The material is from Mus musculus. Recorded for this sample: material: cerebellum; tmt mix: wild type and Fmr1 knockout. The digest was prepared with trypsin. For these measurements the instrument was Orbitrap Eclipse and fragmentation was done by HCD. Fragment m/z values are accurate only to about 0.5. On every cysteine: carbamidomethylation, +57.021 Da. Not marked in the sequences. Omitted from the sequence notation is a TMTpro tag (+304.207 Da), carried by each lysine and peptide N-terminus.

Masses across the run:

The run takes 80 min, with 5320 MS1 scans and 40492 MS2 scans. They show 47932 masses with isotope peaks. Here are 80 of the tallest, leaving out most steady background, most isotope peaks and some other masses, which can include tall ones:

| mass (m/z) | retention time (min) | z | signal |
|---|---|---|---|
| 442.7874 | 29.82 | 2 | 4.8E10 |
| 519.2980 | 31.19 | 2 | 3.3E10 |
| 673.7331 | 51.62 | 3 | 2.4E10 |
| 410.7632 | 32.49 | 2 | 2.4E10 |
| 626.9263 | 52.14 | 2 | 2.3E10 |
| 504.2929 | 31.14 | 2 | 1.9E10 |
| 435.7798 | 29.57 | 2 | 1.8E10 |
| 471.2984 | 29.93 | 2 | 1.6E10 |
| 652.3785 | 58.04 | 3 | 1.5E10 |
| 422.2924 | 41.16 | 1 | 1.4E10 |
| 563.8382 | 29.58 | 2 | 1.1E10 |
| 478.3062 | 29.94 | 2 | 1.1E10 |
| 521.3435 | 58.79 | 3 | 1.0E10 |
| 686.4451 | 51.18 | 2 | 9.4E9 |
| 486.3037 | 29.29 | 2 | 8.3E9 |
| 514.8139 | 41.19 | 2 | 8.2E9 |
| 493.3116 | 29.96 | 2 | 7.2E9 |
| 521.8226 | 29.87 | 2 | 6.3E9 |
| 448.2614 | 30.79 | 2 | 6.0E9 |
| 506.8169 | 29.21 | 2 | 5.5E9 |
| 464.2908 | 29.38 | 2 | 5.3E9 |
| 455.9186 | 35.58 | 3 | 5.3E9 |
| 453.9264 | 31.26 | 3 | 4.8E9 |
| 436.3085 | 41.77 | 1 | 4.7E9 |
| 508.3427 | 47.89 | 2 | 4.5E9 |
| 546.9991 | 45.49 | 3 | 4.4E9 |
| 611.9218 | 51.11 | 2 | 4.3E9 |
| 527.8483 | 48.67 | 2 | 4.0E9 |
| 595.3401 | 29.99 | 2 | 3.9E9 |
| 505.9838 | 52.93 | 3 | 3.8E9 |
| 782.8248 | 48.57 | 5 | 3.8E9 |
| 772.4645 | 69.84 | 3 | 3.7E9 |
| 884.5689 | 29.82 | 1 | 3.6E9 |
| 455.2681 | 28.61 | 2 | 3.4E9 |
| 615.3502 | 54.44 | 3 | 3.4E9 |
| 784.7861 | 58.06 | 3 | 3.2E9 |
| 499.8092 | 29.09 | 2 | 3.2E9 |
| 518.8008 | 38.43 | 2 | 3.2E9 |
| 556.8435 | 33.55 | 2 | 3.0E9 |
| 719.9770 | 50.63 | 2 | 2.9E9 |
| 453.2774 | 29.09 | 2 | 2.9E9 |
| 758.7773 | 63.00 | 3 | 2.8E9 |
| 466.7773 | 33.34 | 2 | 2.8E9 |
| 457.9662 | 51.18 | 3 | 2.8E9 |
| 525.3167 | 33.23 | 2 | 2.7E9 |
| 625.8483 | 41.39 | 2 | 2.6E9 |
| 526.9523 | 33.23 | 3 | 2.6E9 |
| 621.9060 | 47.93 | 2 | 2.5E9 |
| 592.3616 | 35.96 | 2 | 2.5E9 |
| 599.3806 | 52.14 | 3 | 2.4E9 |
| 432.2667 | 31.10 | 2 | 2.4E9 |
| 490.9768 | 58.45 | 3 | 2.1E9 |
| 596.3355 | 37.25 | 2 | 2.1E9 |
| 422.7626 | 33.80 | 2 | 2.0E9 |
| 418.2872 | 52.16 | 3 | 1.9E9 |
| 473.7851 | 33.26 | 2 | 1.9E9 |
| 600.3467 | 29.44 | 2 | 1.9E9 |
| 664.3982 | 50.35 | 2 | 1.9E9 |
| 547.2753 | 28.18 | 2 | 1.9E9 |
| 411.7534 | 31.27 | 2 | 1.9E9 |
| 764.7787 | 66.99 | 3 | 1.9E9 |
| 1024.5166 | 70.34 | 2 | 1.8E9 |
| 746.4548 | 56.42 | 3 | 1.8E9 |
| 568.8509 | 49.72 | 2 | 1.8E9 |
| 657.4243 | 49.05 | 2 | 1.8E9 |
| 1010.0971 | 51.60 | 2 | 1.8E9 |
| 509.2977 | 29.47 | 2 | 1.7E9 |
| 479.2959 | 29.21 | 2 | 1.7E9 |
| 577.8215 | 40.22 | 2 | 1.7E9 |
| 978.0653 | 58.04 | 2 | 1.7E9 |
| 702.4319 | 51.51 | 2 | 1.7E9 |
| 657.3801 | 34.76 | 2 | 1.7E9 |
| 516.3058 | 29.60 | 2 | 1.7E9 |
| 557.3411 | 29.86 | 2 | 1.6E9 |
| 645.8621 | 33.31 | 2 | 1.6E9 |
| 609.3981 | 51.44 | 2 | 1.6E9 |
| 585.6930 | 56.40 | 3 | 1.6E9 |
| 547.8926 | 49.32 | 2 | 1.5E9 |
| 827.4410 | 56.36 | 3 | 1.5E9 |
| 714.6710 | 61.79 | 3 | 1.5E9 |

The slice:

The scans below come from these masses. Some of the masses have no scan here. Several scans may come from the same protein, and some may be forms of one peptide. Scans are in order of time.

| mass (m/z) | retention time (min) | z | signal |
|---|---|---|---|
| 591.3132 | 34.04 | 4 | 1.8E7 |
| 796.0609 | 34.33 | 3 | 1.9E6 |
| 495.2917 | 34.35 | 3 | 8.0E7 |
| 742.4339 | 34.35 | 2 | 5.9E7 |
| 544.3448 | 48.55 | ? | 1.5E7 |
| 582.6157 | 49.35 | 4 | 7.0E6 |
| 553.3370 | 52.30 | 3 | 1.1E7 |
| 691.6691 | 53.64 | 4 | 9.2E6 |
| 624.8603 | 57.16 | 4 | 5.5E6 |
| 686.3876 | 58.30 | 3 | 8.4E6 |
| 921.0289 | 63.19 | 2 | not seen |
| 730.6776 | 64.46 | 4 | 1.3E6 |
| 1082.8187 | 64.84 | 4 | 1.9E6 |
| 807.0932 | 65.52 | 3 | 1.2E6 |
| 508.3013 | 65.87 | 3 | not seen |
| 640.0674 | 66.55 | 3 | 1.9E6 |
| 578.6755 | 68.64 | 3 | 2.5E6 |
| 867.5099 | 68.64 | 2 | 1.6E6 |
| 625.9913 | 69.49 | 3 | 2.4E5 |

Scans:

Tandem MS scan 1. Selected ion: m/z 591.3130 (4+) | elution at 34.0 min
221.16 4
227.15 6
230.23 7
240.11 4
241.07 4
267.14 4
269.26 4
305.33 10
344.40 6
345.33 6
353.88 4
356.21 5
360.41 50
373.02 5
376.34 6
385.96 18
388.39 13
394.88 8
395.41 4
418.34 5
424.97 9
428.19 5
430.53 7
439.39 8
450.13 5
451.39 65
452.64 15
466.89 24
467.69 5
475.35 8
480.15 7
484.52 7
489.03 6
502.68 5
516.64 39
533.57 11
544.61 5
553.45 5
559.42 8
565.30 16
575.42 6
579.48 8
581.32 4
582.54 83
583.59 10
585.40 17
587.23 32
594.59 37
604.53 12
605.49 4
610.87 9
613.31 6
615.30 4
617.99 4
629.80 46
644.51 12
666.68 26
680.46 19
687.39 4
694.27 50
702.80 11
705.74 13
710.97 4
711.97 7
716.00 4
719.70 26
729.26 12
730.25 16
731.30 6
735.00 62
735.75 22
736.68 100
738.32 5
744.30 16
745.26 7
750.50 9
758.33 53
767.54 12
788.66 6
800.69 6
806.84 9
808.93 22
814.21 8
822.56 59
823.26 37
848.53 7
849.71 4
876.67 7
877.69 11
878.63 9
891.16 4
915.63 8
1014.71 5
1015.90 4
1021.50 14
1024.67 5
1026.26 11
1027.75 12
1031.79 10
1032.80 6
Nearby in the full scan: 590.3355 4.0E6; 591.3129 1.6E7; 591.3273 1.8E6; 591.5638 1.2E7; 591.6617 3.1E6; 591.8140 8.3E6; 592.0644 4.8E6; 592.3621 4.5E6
Suggested sequence: IDRNEVPEEQEHMK
Assignment confidence: near certain, 99%
Peaks accounted for: 582.54 = y(2), 451.39 = y(1), 822.56 = b(11)++, 758.33 = b(10)++, 360.41 = y(3)++, 694.27 = b(9)++, 629.80 = b(8)++, 516.64 = b(6)++, 594.59 = b(12)+++, 587.23 = precursor-H2O++++, 719.70 = y(3), 666.68 = y(8)++, 466.89 = b(5)++, 565.30 = b(7)++, 533.57 = b(2), 583.59 = y(2) 13C, 1031.79 = b(6), 424.97 = y(4)++, 848.53 = y(4), 1032.80 = b(6) 13C, 1014.71 = b(6)-NH3, 418.34 = b(1), 617.99 = y(7)++, 891.16 = b(12)++, 849.71 = y(4) 13C, 716.00 = y(9)++, 1015.90 = b(6)-NH3 13C

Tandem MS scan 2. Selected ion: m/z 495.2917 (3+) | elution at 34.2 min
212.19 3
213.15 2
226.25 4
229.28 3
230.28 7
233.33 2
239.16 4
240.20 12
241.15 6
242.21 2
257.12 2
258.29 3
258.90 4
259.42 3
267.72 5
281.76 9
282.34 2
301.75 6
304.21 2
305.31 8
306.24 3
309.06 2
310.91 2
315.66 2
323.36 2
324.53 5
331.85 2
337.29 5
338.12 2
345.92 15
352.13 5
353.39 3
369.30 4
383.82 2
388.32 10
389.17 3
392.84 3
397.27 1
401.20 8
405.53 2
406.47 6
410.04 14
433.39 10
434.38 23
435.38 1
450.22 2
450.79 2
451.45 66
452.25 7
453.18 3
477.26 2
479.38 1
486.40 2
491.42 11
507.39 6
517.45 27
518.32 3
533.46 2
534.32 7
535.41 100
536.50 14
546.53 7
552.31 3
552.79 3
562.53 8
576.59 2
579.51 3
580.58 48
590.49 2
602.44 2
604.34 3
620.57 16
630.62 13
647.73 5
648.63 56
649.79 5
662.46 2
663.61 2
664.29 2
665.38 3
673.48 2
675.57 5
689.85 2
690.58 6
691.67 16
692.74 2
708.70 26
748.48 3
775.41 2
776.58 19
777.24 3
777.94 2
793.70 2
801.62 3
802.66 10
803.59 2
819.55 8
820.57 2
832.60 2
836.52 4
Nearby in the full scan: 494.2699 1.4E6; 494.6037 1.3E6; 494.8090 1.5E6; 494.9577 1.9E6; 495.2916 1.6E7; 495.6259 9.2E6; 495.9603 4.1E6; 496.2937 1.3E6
Suggested sequence: ETIQQEK
Assignment confidence: near certain, 98%
Peaks accounted for: 535.41 = b(2), 451.45 = y(1), 648.63 = b(3), 580.58 = y(2), 517.45 = b(2)-H2O or b(6)++, 708.70 = y(3), 434.38 = b(1), 776.58 = b(4), 620.57 = a(3), 410.04 = y(4)-H2O++, 536.50 = b(2) 13C, 433.39 = y(1)-H2O, 690.58 = y(3)-H2O, 507.39 = a(2), 649.79 = b(3) 13C, 836.52 = y(4), 435.38 = b(1) 13C

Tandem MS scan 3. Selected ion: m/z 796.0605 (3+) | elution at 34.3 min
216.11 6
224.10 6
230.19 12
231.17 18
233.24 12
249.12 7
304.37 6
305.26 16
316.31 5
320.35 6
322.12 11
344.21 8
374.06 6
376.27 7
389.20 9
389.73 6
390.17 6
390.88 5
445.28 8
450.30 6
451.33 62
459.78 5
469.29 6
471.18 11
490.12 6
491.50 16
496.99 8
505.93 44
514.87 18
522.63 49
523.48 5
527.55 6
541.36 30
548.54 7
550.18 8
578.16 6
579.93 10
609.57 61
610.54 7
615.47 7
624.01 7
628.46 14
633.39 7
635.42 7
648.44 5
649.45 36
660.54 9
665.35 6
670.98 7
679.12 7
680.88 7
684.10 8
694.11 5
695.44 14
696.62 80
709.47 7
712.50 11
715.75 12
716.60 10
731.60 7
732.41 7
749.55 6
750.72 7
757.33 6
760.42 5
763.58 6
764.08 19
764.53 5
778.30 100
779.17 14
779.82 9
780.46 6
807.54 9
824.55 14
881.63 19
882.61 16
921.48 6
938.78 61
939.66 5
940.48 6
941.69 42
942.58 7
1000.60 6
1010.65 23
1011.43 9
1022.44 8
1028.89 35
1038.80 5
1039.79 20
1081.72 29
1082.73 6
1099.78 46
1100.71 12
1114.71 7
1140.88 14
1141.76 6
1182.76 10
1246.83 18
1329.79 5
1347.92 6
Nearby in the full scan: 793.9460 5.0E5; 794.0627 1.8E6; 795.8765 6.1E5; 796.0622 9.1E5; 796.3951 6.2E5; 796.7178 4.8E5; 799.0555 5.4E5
Suggested sequence: ADSAEYSAM(ox)TTGGQSSAK
Assignment confidence: near certain, 99%
Peaks accounted for: 696.62 = y(4), 451.33 = y(1), 938.78 = y(7), 609.57 = y(3), 522.63 = y(2), 1099.78 = b(8), 941.69 = b(6), 649.45 = b(4), 1028.89 = b(7), 1081.72 = b(8)-H2O, 1010.65 = b(7)-H2O, 1039.79 = y(8), 881.63 = y(6), 1246.83 = b(9), 491.50 = b(2), 1140.88 = y(9), 824.55 = y(5), 1100.71 = b(8) 13C, 942.58 = b(6) 13C, 624.01 = b(9)++, 610.54 = y(3) 13C, 1141.76 = y(9) 13C, 1082.73 = b(8)-H2O 13C, 1347.92 = b(10), 1329.79 = b(10)-H2O, 523.48 = y(2) 13C, 939.66 = y(7) 13C

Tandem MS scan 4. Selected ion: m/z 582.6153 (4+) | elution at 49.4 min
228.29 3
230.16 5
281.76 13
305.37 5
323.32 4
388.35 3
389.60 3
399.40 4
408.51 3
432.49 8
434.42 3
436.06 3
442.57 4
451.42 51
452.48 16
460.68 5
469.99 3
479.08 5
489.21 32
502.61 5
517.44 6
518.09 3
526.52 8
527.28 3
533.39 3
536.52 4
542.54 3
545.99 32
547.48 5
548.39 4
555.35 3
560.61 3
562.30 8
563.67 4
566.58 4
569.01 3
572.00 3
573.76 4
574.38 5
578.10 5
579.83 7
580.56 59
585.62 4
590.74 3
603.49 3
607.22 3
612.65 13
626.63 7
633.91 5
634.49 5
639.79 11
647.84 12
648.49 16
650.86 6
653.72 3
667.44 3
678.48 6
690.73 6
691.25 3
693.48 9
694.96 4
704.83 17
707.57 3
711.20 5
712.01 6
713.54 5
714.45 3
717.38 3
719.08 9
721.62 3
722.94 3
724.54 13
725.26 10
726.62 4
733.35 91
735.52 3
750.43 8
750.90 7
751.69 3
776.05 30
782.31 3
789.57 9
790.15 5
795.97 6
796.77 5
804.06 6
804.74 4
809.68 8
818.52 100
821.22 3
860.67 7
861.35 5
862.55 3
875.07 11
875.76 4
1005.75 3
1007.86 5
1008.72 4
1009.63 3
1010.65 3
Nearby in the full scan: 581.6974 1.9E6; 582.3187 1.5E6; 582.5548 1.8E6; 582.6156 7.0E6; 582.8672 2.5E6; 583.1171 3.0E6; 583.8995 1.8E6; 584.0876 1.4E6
Suggested sequence: RPRPIEGLALGLGLEK
Assignment confidence: near certain, 99%
Peaks accounted for: 733.35 = b(11)++, 580.56 = y(2), 451.42 = y(1), 545.99 = b(13)+++, 489.21 = b(11)+++, 704.83 = b(10)++, 452.48 = y(1) 13C, 612.65 = b(8)++, 647.84 = b(9)++, 789.57 = b(12)++, 693.48 = y(3), 750.43 = y(4), 562.30 = y(2)-H2O, 432.49 = y(5)++ or b(9)+++

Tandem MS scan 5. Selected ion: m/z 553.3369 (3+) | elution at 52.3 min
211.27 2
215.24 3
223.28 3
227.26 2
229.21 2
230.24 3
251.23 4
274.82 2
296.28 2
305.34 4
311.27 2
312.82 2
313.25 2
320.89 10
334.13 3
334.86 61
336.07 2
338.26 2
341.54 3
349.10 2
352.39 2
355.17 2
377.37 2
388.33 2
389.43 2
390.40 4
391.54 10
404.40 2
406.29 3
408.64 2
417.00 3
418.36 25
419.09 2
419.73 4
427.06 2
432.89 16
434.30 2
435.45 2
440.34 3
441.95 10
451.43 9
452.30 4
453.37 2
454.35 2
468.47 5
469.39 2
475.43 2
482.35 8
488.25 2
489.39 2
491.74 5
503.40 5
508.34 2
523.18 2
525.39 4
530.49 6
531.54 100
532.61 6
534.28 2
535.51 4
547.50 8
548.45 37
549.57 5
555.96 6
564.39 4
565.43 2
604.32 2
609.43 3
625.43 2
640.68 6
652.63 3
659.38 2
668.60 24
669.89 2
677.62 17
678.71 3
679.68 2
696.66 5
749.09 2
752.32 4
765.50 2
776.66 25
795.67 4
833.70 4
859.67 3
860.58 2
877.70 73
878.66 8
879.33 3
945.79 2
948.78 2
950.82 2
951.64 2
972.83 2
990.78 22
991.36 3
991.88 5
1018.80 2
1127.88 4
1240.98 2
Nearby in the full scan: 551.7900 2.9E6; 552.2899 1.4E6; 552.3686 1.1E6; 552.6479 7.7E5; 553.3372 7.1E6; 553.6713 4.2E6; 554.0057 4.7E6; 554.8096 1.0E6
Suggested sequence: LIHITVEPLYR
Assignment confidence: near certain, 99%
Peaks accounted for: 531.54 = b(2), 877.70 = y(7), 334.86 = b(3)++, 548.45 = y(4), 418.36 = b(1), 776.66 = y(6), 668.60 = b(3), 990.78 = y(8), 677.62 = y(5), 432.89 = b(5)-H2O++, 441.95 = b(5)++, 391.54 = b(4)++, 451.43 = y(3), 482.35 = b(6)-H2O++, 878.66 = y(7) 13C, 640.68 = a(3), 530.49 = y(4)-H2O, 532.61 = b(2) 13C, 549.57 = y(4) 13C, 1127.88 = y(9), 390.40 = a(1), 452.30 = y(3) 13C, 678.71 = y(5) 13C

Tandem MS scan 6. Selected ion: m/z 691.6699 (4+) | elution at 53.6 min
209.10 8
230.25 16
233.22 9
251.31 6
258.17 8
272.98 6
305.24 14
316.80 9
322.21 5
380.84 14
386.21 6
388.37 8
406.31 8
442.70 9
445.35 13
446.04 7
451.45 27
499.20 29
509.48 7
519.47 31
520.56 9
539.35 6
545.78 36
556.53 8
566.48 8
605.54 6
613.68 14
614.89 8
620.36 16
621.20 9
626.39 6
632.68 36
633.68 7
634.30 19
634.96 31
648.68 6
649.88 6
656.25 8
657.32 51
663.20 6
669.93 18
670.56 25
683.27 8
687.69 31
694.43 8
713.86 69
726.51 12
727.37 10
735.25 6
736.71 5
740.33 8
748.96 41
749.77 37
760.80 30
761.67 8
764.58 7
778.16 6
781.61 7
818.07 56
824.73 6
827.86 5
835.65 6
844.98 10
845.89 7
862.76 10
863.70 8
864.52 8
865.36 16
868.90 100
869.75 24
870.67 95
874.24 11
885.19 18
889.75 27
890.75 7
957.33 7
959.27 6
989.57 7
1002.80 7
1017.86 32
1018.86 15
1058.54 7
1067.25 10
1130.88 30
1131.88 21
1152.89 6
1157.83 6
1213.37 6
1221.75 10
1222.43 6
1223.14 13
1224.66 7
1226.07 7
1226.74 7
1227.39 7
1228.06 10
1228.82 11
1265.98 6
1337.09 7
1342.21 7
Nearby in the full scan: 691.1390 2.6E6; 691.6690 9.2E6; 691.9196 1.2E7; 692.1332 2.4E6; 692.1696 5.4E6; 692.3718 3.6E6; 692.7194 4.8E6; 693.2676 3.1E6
Suggested sequence: TLLQEQLHALSNDIKK
Assignment confidence: near certain, 99%
Peaks accounted for: 713.86 = y(7)++, 657.32 = y(6)++, 748.96 = y(8)++, 632.68 = b(3), 545.78 = y(9)+++, 1017.86 = b(6), 519.47 = b(2), 1130.88 = b(7), 760.80 = b(4), 499.20 = y(3)++, 889.75 = b(5), 451.45 = y(1), 1131.88 = b(7) 13C, 669.93 = b(9)++, 865.36 = y(10)-H2O++, 1018.86 = b(6) 13C, 613.68 = y(5)++, 726.51 = b(10)++, 874.24 = y(10)++, 442.70 = y(2)++, 520.56 = b(2) 13C, 406.31 = b(1), 761.67 = b(4) 13C, 633.68 = b(3) 13C, 890.75 = b(5) 13C, 1226.07 = y(5), 1002.80 = y(12)++

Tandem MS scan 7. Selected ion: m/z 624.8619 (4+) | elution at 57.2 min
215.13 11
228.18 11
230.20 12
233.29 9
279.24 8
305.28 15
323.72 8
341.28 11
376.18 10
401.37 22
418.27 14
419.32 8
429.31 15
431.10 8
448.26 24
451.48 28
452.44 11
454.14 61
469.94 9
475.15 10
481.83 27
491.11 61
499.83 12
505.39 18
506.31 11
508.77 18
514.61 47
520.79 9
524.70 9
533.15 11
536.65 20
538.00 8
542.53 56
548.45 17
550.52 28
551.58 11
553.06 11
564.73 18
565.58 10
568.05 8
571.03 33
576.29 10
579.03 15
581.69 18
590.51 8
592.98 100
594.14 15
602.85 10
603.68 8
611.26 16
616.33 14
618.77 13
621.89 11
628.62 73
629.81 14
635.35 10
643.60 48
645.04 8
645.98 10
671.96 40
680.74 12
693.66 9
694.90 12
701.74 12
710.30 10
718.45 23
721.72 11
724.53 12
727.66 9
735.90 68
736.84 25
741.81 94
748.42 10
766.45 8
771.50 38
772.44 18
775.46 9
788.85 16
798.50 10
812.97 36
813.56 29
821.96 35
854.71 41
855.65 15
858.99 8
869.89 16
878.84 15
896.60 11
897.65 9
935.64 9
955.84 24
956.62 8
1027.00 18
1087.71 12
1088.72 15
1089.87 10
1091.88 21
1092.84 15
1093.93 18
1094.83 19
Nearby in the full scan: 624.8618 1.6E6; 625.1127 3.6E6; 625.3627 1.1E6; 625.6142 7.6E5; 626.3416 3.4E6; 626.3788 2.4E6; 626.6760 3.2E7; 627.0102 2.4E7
Suggested sequence: TATLRHDADGQATLLNLLLR
Assignment confidence: near certain, 99%
Peaks accounted for: 741.81 = y(6), 628.62 = y(5), 735.90 = b(11)++, 491.11 = b(11)+++, 643.60 = b(9)++, 514.61 = y(4), 854.71 = y(7), 671.96 = b(10)++, 771.50 = b(12)++, 821.96 = b(13)++, 550.52 = a(3) or b(7)++, 955.84 = y(8), 401.37 = y(3), 1027.00 = y(9), 878.84 = b(14)++, 855.65 = y(7) 13C, 629.81 = y(5) 13C

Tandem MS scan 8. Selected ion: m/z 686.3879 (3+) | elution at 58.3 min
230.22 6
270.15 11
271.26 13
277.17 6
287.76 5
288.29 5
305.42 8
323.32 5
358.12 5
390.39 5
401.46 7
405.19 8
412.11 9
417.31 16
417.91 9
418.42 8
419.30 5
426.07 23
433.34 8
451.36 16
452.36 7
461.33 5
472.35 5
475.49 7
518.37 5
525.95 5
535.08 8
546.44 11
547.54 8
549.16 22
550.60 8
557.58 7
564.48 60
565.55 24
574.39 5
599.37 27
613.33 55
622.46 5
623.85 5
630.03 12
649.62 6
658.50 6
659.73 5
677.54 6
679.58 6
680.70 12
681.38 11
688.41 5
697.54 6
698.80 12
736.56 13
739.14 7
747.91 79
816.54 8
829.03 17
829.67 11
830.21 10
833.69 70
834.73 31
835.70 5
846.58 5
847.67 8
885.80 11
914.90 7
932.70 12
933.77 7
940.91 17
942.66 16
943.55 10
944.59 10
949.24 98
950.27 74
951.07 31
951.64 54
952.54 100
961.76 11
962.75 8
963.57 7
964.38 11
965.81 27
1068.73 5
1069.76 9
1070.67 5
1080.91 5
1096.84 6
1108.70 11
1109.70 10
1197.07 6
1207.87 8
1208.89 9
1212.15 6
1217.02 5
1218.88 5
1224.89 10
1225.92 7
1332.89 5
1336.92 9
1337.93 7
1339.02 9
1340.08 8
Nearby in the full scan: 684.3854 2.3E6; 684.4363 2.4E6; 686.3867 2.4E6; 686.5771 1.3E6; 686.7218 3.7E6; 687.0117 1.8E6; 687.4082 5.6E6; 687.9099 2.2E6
Suggested sequence: LRFEVFQPGDYIIR
Assignment confidence: near certain, 99%
Peaks accounted for: 747.91 = b(10)++, 833.69 = y(7), 564.48 = y(4), 613.33 = b(7)++, 834.73 = y(7) 13C, 565.55 = y(4) 13C, 426.07 = b(4)++, 549.16 = b(6)++, 829.03 = b(11)++, 417.31 = y(7)++, 736.56 = y(6), 271.26 = y(2)-NH3, 680.70 = precursor-H2O+++, 932.70 = b(5)-NH3, 885.80 = b(12)++, 961.76 = y(8), 1108.70 = y(9), 1224.89 = b(7), 1336.92 = y(11), 962.75 = y(8) 13C, 933.77 = b(5)-NH3 13C, 1225.92 = b(7) 13C, 557.58 = b(2)-NH3, 401.46 = y(3), 1337.93 = y(11) 13C, 475.49 = b(5)++, 679.58 = y(5), 1096.84 = b(6), 574.39 = b(2), 288.29 = y(2), 390.39 = a(1)

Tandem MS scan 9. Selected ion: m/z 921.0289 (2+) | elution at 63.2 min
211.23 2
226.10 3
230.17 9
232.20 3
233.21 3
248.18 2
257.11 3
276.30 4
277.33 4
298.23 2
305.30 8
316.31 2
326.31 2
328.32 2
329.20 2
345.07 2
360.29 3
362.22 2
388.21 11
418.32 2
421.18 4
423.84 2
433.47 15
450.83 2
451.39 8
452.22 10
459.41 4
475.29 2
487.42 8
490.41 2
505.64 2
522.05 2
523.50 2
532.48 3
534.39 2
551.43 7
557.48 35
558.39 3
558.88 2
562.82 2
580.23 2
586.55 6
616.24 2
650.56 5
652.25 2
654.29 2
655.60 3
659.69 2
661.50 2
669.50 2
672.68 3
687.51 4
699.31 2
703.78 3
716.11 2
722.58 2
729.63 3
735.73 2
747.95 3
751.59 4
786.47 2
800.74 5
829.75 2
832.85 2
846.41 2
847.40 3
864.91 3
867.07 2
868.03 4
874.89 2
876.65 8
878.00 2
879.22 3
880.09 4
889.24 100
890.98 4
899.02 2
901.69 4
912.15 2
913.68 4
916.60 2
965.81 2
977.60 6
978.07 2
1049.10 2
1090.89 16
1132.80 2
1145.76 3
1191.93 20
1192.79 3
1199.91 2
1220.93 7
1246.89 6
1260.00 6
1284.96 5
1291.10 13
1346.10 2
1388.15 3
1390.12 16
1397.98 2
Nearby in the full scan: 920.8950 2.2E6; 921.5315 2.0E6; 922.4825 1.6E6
Suggested sequence: M(ox)VVTLTFGDIVAVR
Assignment confidence: near certain, 99%
Peaks accounted for: 557.48 = y(5), 1191.93 = y(11), 1390.12 = y(13), 1090.89 = y(10), 1291.10 = y(12), 452.22 = b(1), 876.65 = y(8), 551.43 = b(2), 977.60 = y(9), 650.56 = b(3), 1284.96 = b(9), 751.59 = b(4), 729.63 = y(7), 558.39 = y(5) 13C, 672.68 = y(6), 655.60 = y(6)-NH3, 1192.79 = y(11) 13C, 328.32 = y(3)-NH3, 1397.98 = b(10), 965.81 = b(6), 523.50 = a(2)

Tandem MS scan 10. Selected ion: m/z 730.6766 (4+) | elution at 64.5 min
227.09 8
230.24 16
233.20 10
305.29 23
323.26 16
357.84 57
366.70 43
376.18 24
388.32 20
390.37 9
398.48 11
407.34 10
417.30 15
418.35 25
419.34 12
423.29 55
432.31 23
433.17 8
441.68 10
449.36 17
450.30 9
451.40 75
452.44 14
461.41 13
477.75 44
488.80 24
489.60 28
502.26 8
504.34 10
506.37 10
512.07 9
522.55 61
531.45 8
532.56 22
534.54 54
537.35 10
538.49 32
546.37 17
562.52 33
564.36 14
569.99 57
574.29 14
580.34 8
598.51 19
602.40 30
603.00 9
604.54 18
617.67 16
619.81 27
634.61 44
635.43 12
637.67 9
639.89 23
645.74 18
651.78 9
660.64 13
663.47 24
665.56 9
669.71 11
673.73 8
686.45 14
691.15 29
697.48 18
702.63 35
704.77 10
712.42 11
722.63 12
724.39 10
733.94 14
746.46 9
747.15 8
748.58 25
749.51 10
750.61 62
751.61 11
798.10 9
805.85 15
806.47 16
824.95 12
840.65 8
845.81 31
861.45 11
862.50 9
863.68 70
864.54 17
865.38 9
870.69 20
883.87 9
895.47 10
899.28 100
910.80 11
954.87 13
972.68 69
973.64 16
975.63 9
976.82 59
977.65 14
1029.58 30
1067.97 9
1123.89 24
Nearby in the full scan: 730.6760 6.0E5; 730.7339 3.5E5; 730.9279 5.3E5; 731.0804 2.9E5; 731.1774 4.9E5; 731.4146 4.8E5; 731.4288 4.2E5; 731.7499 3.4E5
Suggested sequence: SGITSLLFGEDDLEALKAK
Assignment confidence: near certain, 99%
Peaks accounted for: 899.28 = y(11)++, 451.40 = y(1), 863.68 = b(6), 972.68 = y(12)++, 750.61 = b(5), 522.55 = y(2), 976.82 = b(7), 534.54 = a(3), 634.61 = y(6)++, 562.52 = b(3), 663.47 = b(4), 1123.89 = b(8), 870.69 = y(10)++, 864.54 = b(6) 13C, 449.36 = b(2), 977.65 = b(7) 13C, 452.44 = y(1) 13C, 954.87 = y(3), 722.63 = a(5), 751.61 = b(5) 13C, 1067.97 = y(4)

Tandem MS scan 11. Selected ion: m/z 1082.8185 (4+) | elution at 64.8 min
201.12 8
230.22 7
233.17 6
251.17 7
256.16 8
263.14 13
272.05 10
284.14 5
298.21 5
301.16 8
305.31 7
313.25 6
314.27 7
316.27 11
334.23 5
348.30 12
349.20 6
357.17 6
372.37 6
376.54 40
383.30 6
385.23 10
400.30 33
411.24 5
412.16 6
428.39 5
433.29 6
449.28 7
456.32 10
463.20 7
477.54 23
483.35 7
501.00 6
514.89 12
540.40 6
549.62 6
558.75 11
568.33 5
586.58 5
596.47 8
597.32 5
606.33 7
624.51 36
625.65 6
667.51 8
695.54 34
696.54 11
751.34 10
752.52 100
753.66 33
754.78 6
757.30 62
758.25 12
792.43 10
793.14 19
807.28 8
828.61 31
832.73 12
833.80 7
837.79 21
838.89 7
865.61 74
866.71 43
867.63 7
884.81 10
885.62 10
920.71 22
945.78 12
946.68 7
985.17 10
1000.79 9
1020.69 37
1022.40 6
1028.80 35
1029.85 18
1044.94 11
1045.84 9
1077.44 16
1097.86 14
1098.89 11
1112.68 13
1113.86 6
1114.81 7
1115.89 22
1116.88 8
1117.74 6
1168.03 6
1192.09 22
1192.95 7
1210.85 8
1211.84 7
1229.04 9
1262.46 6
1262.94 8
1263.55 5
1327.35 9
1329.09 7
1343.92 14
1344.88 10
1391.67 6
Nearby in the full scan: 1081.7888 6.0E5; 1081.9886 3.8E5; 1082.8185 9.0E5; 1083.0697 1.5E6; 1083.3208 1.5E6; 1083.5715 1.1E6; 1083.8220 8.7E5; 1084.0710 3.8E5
Suggested sequence: ATFAGLYSLDM(ox)GEEGDQAIAEALAAPSHFVLKPQR
Assignment confidence: near certain, 99%
Peaks accounted for: 752.52 = b(5), 865.61 = b(6), 757.30 = y(10)++, 866.71 = b(6) 13C, 376.54 = b(1), 624.51 = b(3), 1028.80 = b(7), 695.54 = b(4), 400.30 = y(3), 753.66 = b(5) 13C, 477.54 = b(2), 1115.89 = b(8), 1192.09 = y(7), 837.79 = a(6), 1029.85 = b(7) 13C, 1097.86 = b(8)-H2O, 1343.92 = b(10), 348.30 = a(1) or b(4)++, 945.78 = y(5), 832.73 = y(4), 696.54 = b(4) 13C, 1044.94 = y(6), 1098.89 = b(8)-H2O 13C, 1344.88 = b(10) 13C, 884.81 = y(13)++, 1229.04 = b(9), 1045.84 = y(6) 13C, 1000.79 = a(7), 667.51 = a(4), 596.47 = a(3) or y(7)++, 1116.88 = b(8) 13C, 1210.85 = b(9)-H2O, 1192.95 = y(7) 13C, 1329.09 = y(8), 946.68 = y(5) 13C, 833.80 = y(4) 13C, 1211.84 = b(9)-H2O 13C, 625.65 = b(3) 13C, 1391.67 = y(23)++, 1262.46 = y(21)++

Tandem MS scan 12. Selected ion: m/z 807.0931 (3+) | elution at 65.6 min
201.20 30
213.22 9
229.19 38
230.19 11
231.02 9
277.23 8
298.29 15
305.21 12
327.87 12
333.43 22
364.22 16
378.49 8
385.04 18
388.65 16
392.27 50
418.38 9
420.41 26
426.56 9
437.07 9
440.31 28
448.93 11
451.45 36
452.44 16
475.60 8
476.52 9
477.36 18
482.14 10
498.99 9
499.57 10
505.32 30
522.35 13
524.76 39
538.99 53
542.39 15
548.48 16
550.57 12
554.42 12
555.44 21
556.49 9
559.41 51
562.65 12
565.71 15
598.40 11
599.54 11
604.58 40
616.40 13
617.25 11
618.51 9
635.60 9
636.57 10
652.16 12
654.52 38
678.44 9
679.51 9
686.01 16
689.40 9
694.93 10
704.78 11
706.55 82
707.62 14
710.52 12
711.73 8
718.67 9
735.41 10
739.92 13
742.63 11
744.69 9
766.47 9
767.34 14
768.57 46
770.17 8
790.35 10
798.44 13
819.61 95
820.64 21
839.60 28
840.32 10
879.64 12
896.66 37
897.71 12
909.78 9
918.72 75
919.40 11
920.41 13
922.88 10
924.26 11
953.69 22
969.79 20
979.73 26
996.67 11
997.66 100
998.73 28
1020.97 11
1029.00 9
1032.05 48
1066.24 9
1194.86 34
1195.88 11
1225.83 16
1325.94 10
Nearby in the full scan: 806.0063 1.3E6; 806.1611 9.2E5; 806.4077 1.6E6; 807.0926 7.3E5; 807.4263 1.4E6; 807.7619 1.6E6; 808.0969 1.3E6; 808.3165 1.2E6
Suggested sequence: SYVNAGTPMYLVIFPEGTR
Assignment confidence: near certain, 99%
Peaks accounted for: 997.66 = b(7), 819.61 = y(7), 706.55 = y(6), 918.72 = y(8), 559.41 = y(5), 392.27 = b(1), 768.57 = b(4), 604.58 = b(9)-H2O++, 654.52 = b(3), 896.66 = b(6), 1194.86 = y(10), 839.60 = b(5), 998.73 = b(7) 13C, 979.73 = b(15)++ or b(7)-H2O, 333.43 = y(3), 820.64 = y(7) 13C, 555.44 = b(2), 1225.83 = b(9), 542.39 = y(5)-NH3, 707.62 = y(6) 13C, 879.64 = b(6)-NH3, 897.71 = b(6) 13C, 1195.88 = y(10) 13C, 694.93 = b(10)++, 1325.94 = y(11), 636.57 = b(3)-H2O, 556.49 = b(2) 13C

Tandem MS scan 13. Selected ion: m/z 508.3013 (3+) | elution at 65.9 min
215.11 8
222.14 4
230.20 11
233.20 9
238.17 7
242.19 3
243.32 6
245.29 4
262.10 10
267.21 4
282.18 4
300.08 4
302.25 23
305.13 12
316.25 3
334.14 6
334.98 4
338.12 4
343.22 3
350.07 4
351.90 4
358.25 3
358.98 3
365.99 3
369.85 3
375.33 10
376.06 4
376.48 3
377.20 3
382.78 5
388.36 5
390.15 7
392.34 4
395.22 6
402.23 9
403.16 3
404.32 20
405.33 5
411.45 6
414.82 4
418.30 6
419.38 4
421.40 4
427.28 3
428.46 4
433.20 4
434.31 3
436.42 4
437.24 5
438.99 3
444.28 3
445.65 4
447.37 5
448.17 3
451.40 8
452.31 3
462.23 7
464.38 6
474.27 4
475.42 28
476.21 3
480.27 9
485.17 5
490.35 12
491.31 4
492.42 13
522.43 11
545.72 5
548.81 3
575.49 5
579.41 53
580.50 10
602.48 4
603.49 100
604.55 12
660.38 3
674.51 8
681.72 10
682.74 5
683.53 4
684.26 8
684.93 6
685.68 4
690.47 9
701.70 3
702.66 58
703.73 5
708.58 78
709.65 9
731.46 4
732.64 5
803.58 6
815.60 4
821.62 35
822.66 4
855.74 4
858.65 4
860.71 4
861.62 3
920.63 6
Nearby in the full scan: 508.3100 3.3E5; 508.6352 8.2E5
Suggested sequence: VAQVLEGFISR
Assignment confidence: near certain, 99%
Peaks accounted for: 603.49 = b(3), 708.58 = y(6), 702.66 = b(4), 579.41 = y(5), 821.62 = y(7), 475.42 = b(2), 302.25 = b(3)++, 404.32 = b(1), 492.42 = b(7)-H2O++, 604.55 = b(3) 13C, 522.43 = y(4), 580.50 = y(5) 13C, 262.10 = y(2) or y(4)++, 375.33 = y(3), 690.47 = y(6)-H2O, 709.65 = y(6) 13C, 674.51 = a(4), 920.63 = y(8), 703.73 = b(4) 13C, 405.33 = b(1) 13C, 447.37 = a(2), 822.66 = y(7) 13C, 815.60 = b(5)

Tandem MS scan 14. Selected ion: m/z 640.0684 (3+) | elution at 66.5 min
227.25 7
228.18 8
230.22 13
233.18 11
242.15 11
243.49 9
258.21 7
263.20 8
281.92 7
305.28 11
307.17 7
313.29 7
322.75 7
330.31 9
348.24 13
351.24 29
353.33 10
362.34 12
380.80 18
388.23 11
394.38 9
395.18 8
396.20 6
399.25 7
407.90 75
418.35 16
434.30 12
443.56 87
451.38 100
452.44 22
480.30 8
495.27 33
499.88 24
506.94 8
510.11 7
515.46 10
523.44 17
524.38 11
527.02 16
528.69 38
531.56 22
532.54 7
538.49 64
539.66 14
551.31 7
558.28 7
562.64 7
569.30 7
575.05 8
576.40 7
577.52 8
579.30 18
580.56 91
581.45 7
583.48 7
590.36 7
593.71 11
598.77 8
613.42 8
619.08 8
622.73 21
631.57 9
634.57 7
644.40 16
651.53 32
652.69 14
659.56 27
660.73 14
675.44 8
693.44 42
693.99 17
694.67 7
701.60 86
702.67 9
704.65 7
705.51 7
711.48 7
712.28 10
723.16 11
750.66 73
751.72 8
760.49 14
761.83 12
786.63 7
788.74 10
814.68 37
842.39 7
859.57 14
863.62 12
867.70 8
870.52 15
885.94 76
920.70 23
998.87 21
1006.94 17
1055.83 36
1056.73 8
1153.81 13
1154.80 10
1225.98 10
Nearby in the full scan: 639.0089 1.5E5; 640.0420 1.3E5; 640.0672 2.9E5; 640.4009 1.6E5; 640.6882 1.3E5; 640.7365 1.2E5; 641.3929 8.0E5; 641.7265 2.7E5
Relative to scan 4, the neutral mass is about 409.25 Da lighter. Recurring here: scan 4's y(1), y(2) and y(4). Moved by the same mass, divided by the ion's charge: scan 4's b(8)++ to 407.90 (b(5)++ here), b(9)++ to 443.56 (b(6)++ here), b(11)++ to 528.69 (b(8)++ here).
Suggested sequence: PIEGLALGLGLEK
Assignment confidence: near certain, 99%
Peaks accounted for: 451.38 = y(1), 580.56 = y(2), 443.56 = b(6)++, 701.60 = b(4), 407.90 = b(5)++, 750.66 = y(4), 528.69 = b(8)++, 814.68 = b(5), 1055.83 = b(8), 920.70 = y(6), 452.44 = y(1) 13C, 998.87 = b(7), 863.62 = y(5), 1225.98 = b(10), 515.46 = b(2), 1056.73 = b(8) 13C, 751.72 = y(4) 13C, 867.70 = b(6)-H2O, 786.63 = a(5), 581.45 = y(2) 13C

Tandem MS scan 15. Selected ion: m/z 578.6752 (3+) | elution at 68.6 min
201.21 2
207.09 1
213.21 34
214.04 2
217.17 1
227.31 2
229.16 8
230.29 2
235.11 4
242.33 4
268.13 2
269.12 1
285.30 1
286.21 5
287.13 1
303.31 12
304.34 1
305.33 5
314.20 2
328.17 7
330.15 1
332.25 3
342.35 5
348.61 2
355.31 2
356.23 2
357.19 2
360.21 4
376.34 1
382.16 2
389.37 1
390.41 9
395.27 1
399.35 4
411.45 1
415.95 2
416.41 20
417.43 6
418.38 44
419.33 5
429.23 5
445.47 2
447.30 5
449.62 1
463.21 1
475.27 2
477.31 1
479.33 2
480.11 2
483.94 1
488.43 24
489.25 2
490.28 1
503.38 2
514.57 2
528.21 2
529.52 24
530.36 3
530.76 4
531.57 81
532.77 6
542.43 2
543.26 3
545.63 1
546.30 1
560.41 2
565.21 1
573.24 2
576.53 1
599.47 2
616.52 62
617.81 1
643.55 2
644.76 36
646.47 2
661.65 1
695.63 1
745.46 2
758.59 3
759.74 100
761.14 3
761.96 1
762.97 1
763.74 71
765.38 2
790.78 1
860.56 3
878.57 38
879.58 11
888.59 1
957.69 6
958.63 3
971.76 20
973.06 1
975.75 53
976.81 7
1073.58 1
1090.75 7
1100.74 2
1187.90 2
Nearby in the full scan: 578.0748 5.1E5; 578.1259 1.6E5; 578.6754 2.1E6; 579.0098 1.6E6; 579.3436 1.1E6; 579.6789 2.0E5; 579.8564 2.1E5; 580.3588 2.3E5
Suggested sequence: LLLDPDFSLLQR
Assignment confidence: near certain, 99%
Peaks accounted for: 759.74 = b(4), 531.57 = b(2), 763.74 = y(6), 616.52 = y(5), 975.75 = y(8), 418.38 = b(1), 878.57 = y(7), 644.76 = b(3), 529.52 = y(4), 488.43 = y(8)++, 971.76 = b(6), 416.41 = y(3), 303.31 = y(2), 879.58 = y(7) 13C, 390.41 = a(1), 1090.75 = y(9), 976.81 = y(8) 13C, 417.43 = y(3) 13C, 957.69 = y(8)-H2O, 419.33 = b(1) 13C, 530.36 = y(4) 13C

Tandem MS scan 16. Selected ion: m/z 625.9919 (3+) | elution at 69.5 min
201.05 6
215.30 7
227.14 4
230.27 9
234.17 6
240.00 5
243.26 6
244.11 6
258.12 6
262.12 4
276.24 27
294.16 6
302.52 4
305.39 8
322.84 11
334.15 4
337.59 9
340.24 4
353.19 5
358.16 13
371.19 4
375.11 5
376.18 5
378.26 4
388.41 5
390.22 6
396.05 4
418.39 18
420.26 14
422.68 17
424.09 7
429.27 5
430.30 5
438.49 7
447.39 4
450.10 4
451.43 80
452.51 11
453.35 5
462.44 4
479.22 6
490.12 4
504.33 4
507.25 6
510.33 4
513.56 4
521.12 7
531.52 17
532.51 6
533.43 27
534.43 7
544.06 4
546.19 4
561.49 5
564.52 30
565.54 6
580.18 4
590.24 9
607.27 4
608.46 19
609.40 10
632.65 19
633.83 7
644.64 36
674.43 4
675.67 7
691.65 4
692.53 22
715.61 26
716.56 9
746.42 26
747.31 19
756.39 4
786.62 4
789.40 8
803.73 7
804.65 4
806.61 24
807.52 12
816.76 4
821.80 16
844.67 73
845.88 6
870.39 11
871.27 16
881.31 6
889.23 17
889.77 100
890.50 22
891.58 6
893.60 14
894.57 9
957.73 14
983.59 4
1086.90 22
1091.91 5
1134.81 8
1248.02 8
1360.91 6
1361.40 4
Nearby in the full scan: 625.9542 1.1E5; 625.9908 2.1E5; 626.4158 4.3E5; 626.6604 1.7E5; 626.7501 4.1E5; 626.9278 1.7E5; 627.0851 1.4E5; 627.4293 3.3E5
Suggested sequence: DLVNFINM(ox)FADTR
Assignment confidence: very likely, 90%
Peaks accounted for: 276.24 = y(2), 533.43 = b(2), 746.42 = b(4), 420.26 = b(1), 893.60 = b(5), 870.39 = y(7), 609.40 = y(5), 894.57 = b(5) 13C, 305.39 = y(5)++, 534.43 = b(2) 13C, 462.44 = y(4), 983.59 = y(8), 756.39 = y(6)

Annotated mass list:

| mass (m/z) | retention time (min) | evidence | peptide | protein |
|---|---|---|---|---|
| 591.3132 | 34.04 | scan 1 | IDRNEVPEEQEHMK | Agpat5 |
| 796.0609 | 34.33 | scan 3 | ADSAEYSAM(ox)TTGGQSSAK | Mybpc1 |
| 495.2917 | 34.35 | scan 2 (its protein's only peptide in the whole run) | ETIQQEK | Tmsb15l (rests on one peptide) |
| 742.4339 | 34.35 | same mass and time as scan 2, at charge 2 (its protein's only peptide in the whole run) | ETIQQEK | Tmsb15l (rests on one peptide) |
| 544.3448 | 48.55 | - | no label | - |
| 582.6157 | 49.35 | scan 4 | RPRPIEGLALGLGLEK | Cacna1e |
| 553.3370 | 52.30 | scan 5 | LIHITVEPLYR | Thoc2 |
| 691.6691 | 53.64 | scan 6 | TLLQEQLHALSNDIKK | Wdr11 |
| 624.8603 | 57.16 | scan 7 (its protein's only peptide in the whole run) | TATLRHDADGQATLLNLLLR | Psmd3 (rests on one peptide) |
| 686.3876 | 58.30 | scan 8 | LRFEVFQPGDYIIR | Hcn1 (or a close relative) |
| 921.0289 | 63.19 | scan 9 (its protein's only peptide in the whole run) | M(ox)VVTLTFGDIVAVR | Fabp7 (rests on one peptide) |
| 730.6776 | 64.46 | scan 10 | SGITSLLFGEDDLEALKAK | Sgsm3 |
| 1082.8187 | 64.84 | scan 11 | ATFAGLYSLDM(ox)GEEGDQAIAEALAAPSHFVLKPQR | Gss |
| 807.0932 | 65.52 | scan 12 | SYVNAGTPMYLVIFPEGTR | Agpat5 |
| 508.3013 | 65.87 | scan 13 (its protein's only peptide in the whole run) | VAQVLEGFISR | Polrmt (rests on one peptide) |
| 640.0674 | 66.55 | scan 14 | PIEGLALGLGLEK | Cacna1e |
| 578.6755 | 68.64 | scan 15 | LLLDPDFSLLQR | Wdr11 |
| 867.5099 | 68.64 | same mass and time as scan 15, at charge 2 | LLLDPDFSLLQR | Wdr11 |
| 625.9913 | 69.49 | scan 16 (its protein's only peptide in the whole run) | DLVNFINM(ox)FADTR | Hecw1 (rests on one peptide) |

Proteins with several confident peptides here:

- Scans 1 and 12: 2 peptides of 1-acyl-sn-glycerol-3-phosphate acyltransferase epsilon (Agpat5, Q9D1E8). These scans cover residues 158-176 and 266-279 of its 365 residues.
- Scans 4 and 14: 2 peptides of Voltage-dependent R-type calcium channel subunit alpha-1E (Cacna1e, Q61290). These scans cover residues 830-845 of its 2272 residues.
- Scans 6 and 15: 2 peptides of WD repeat-containing protein 11 (Wdr11, Q8K1X1). These scans cover residues 884-911 of its 1223 residues.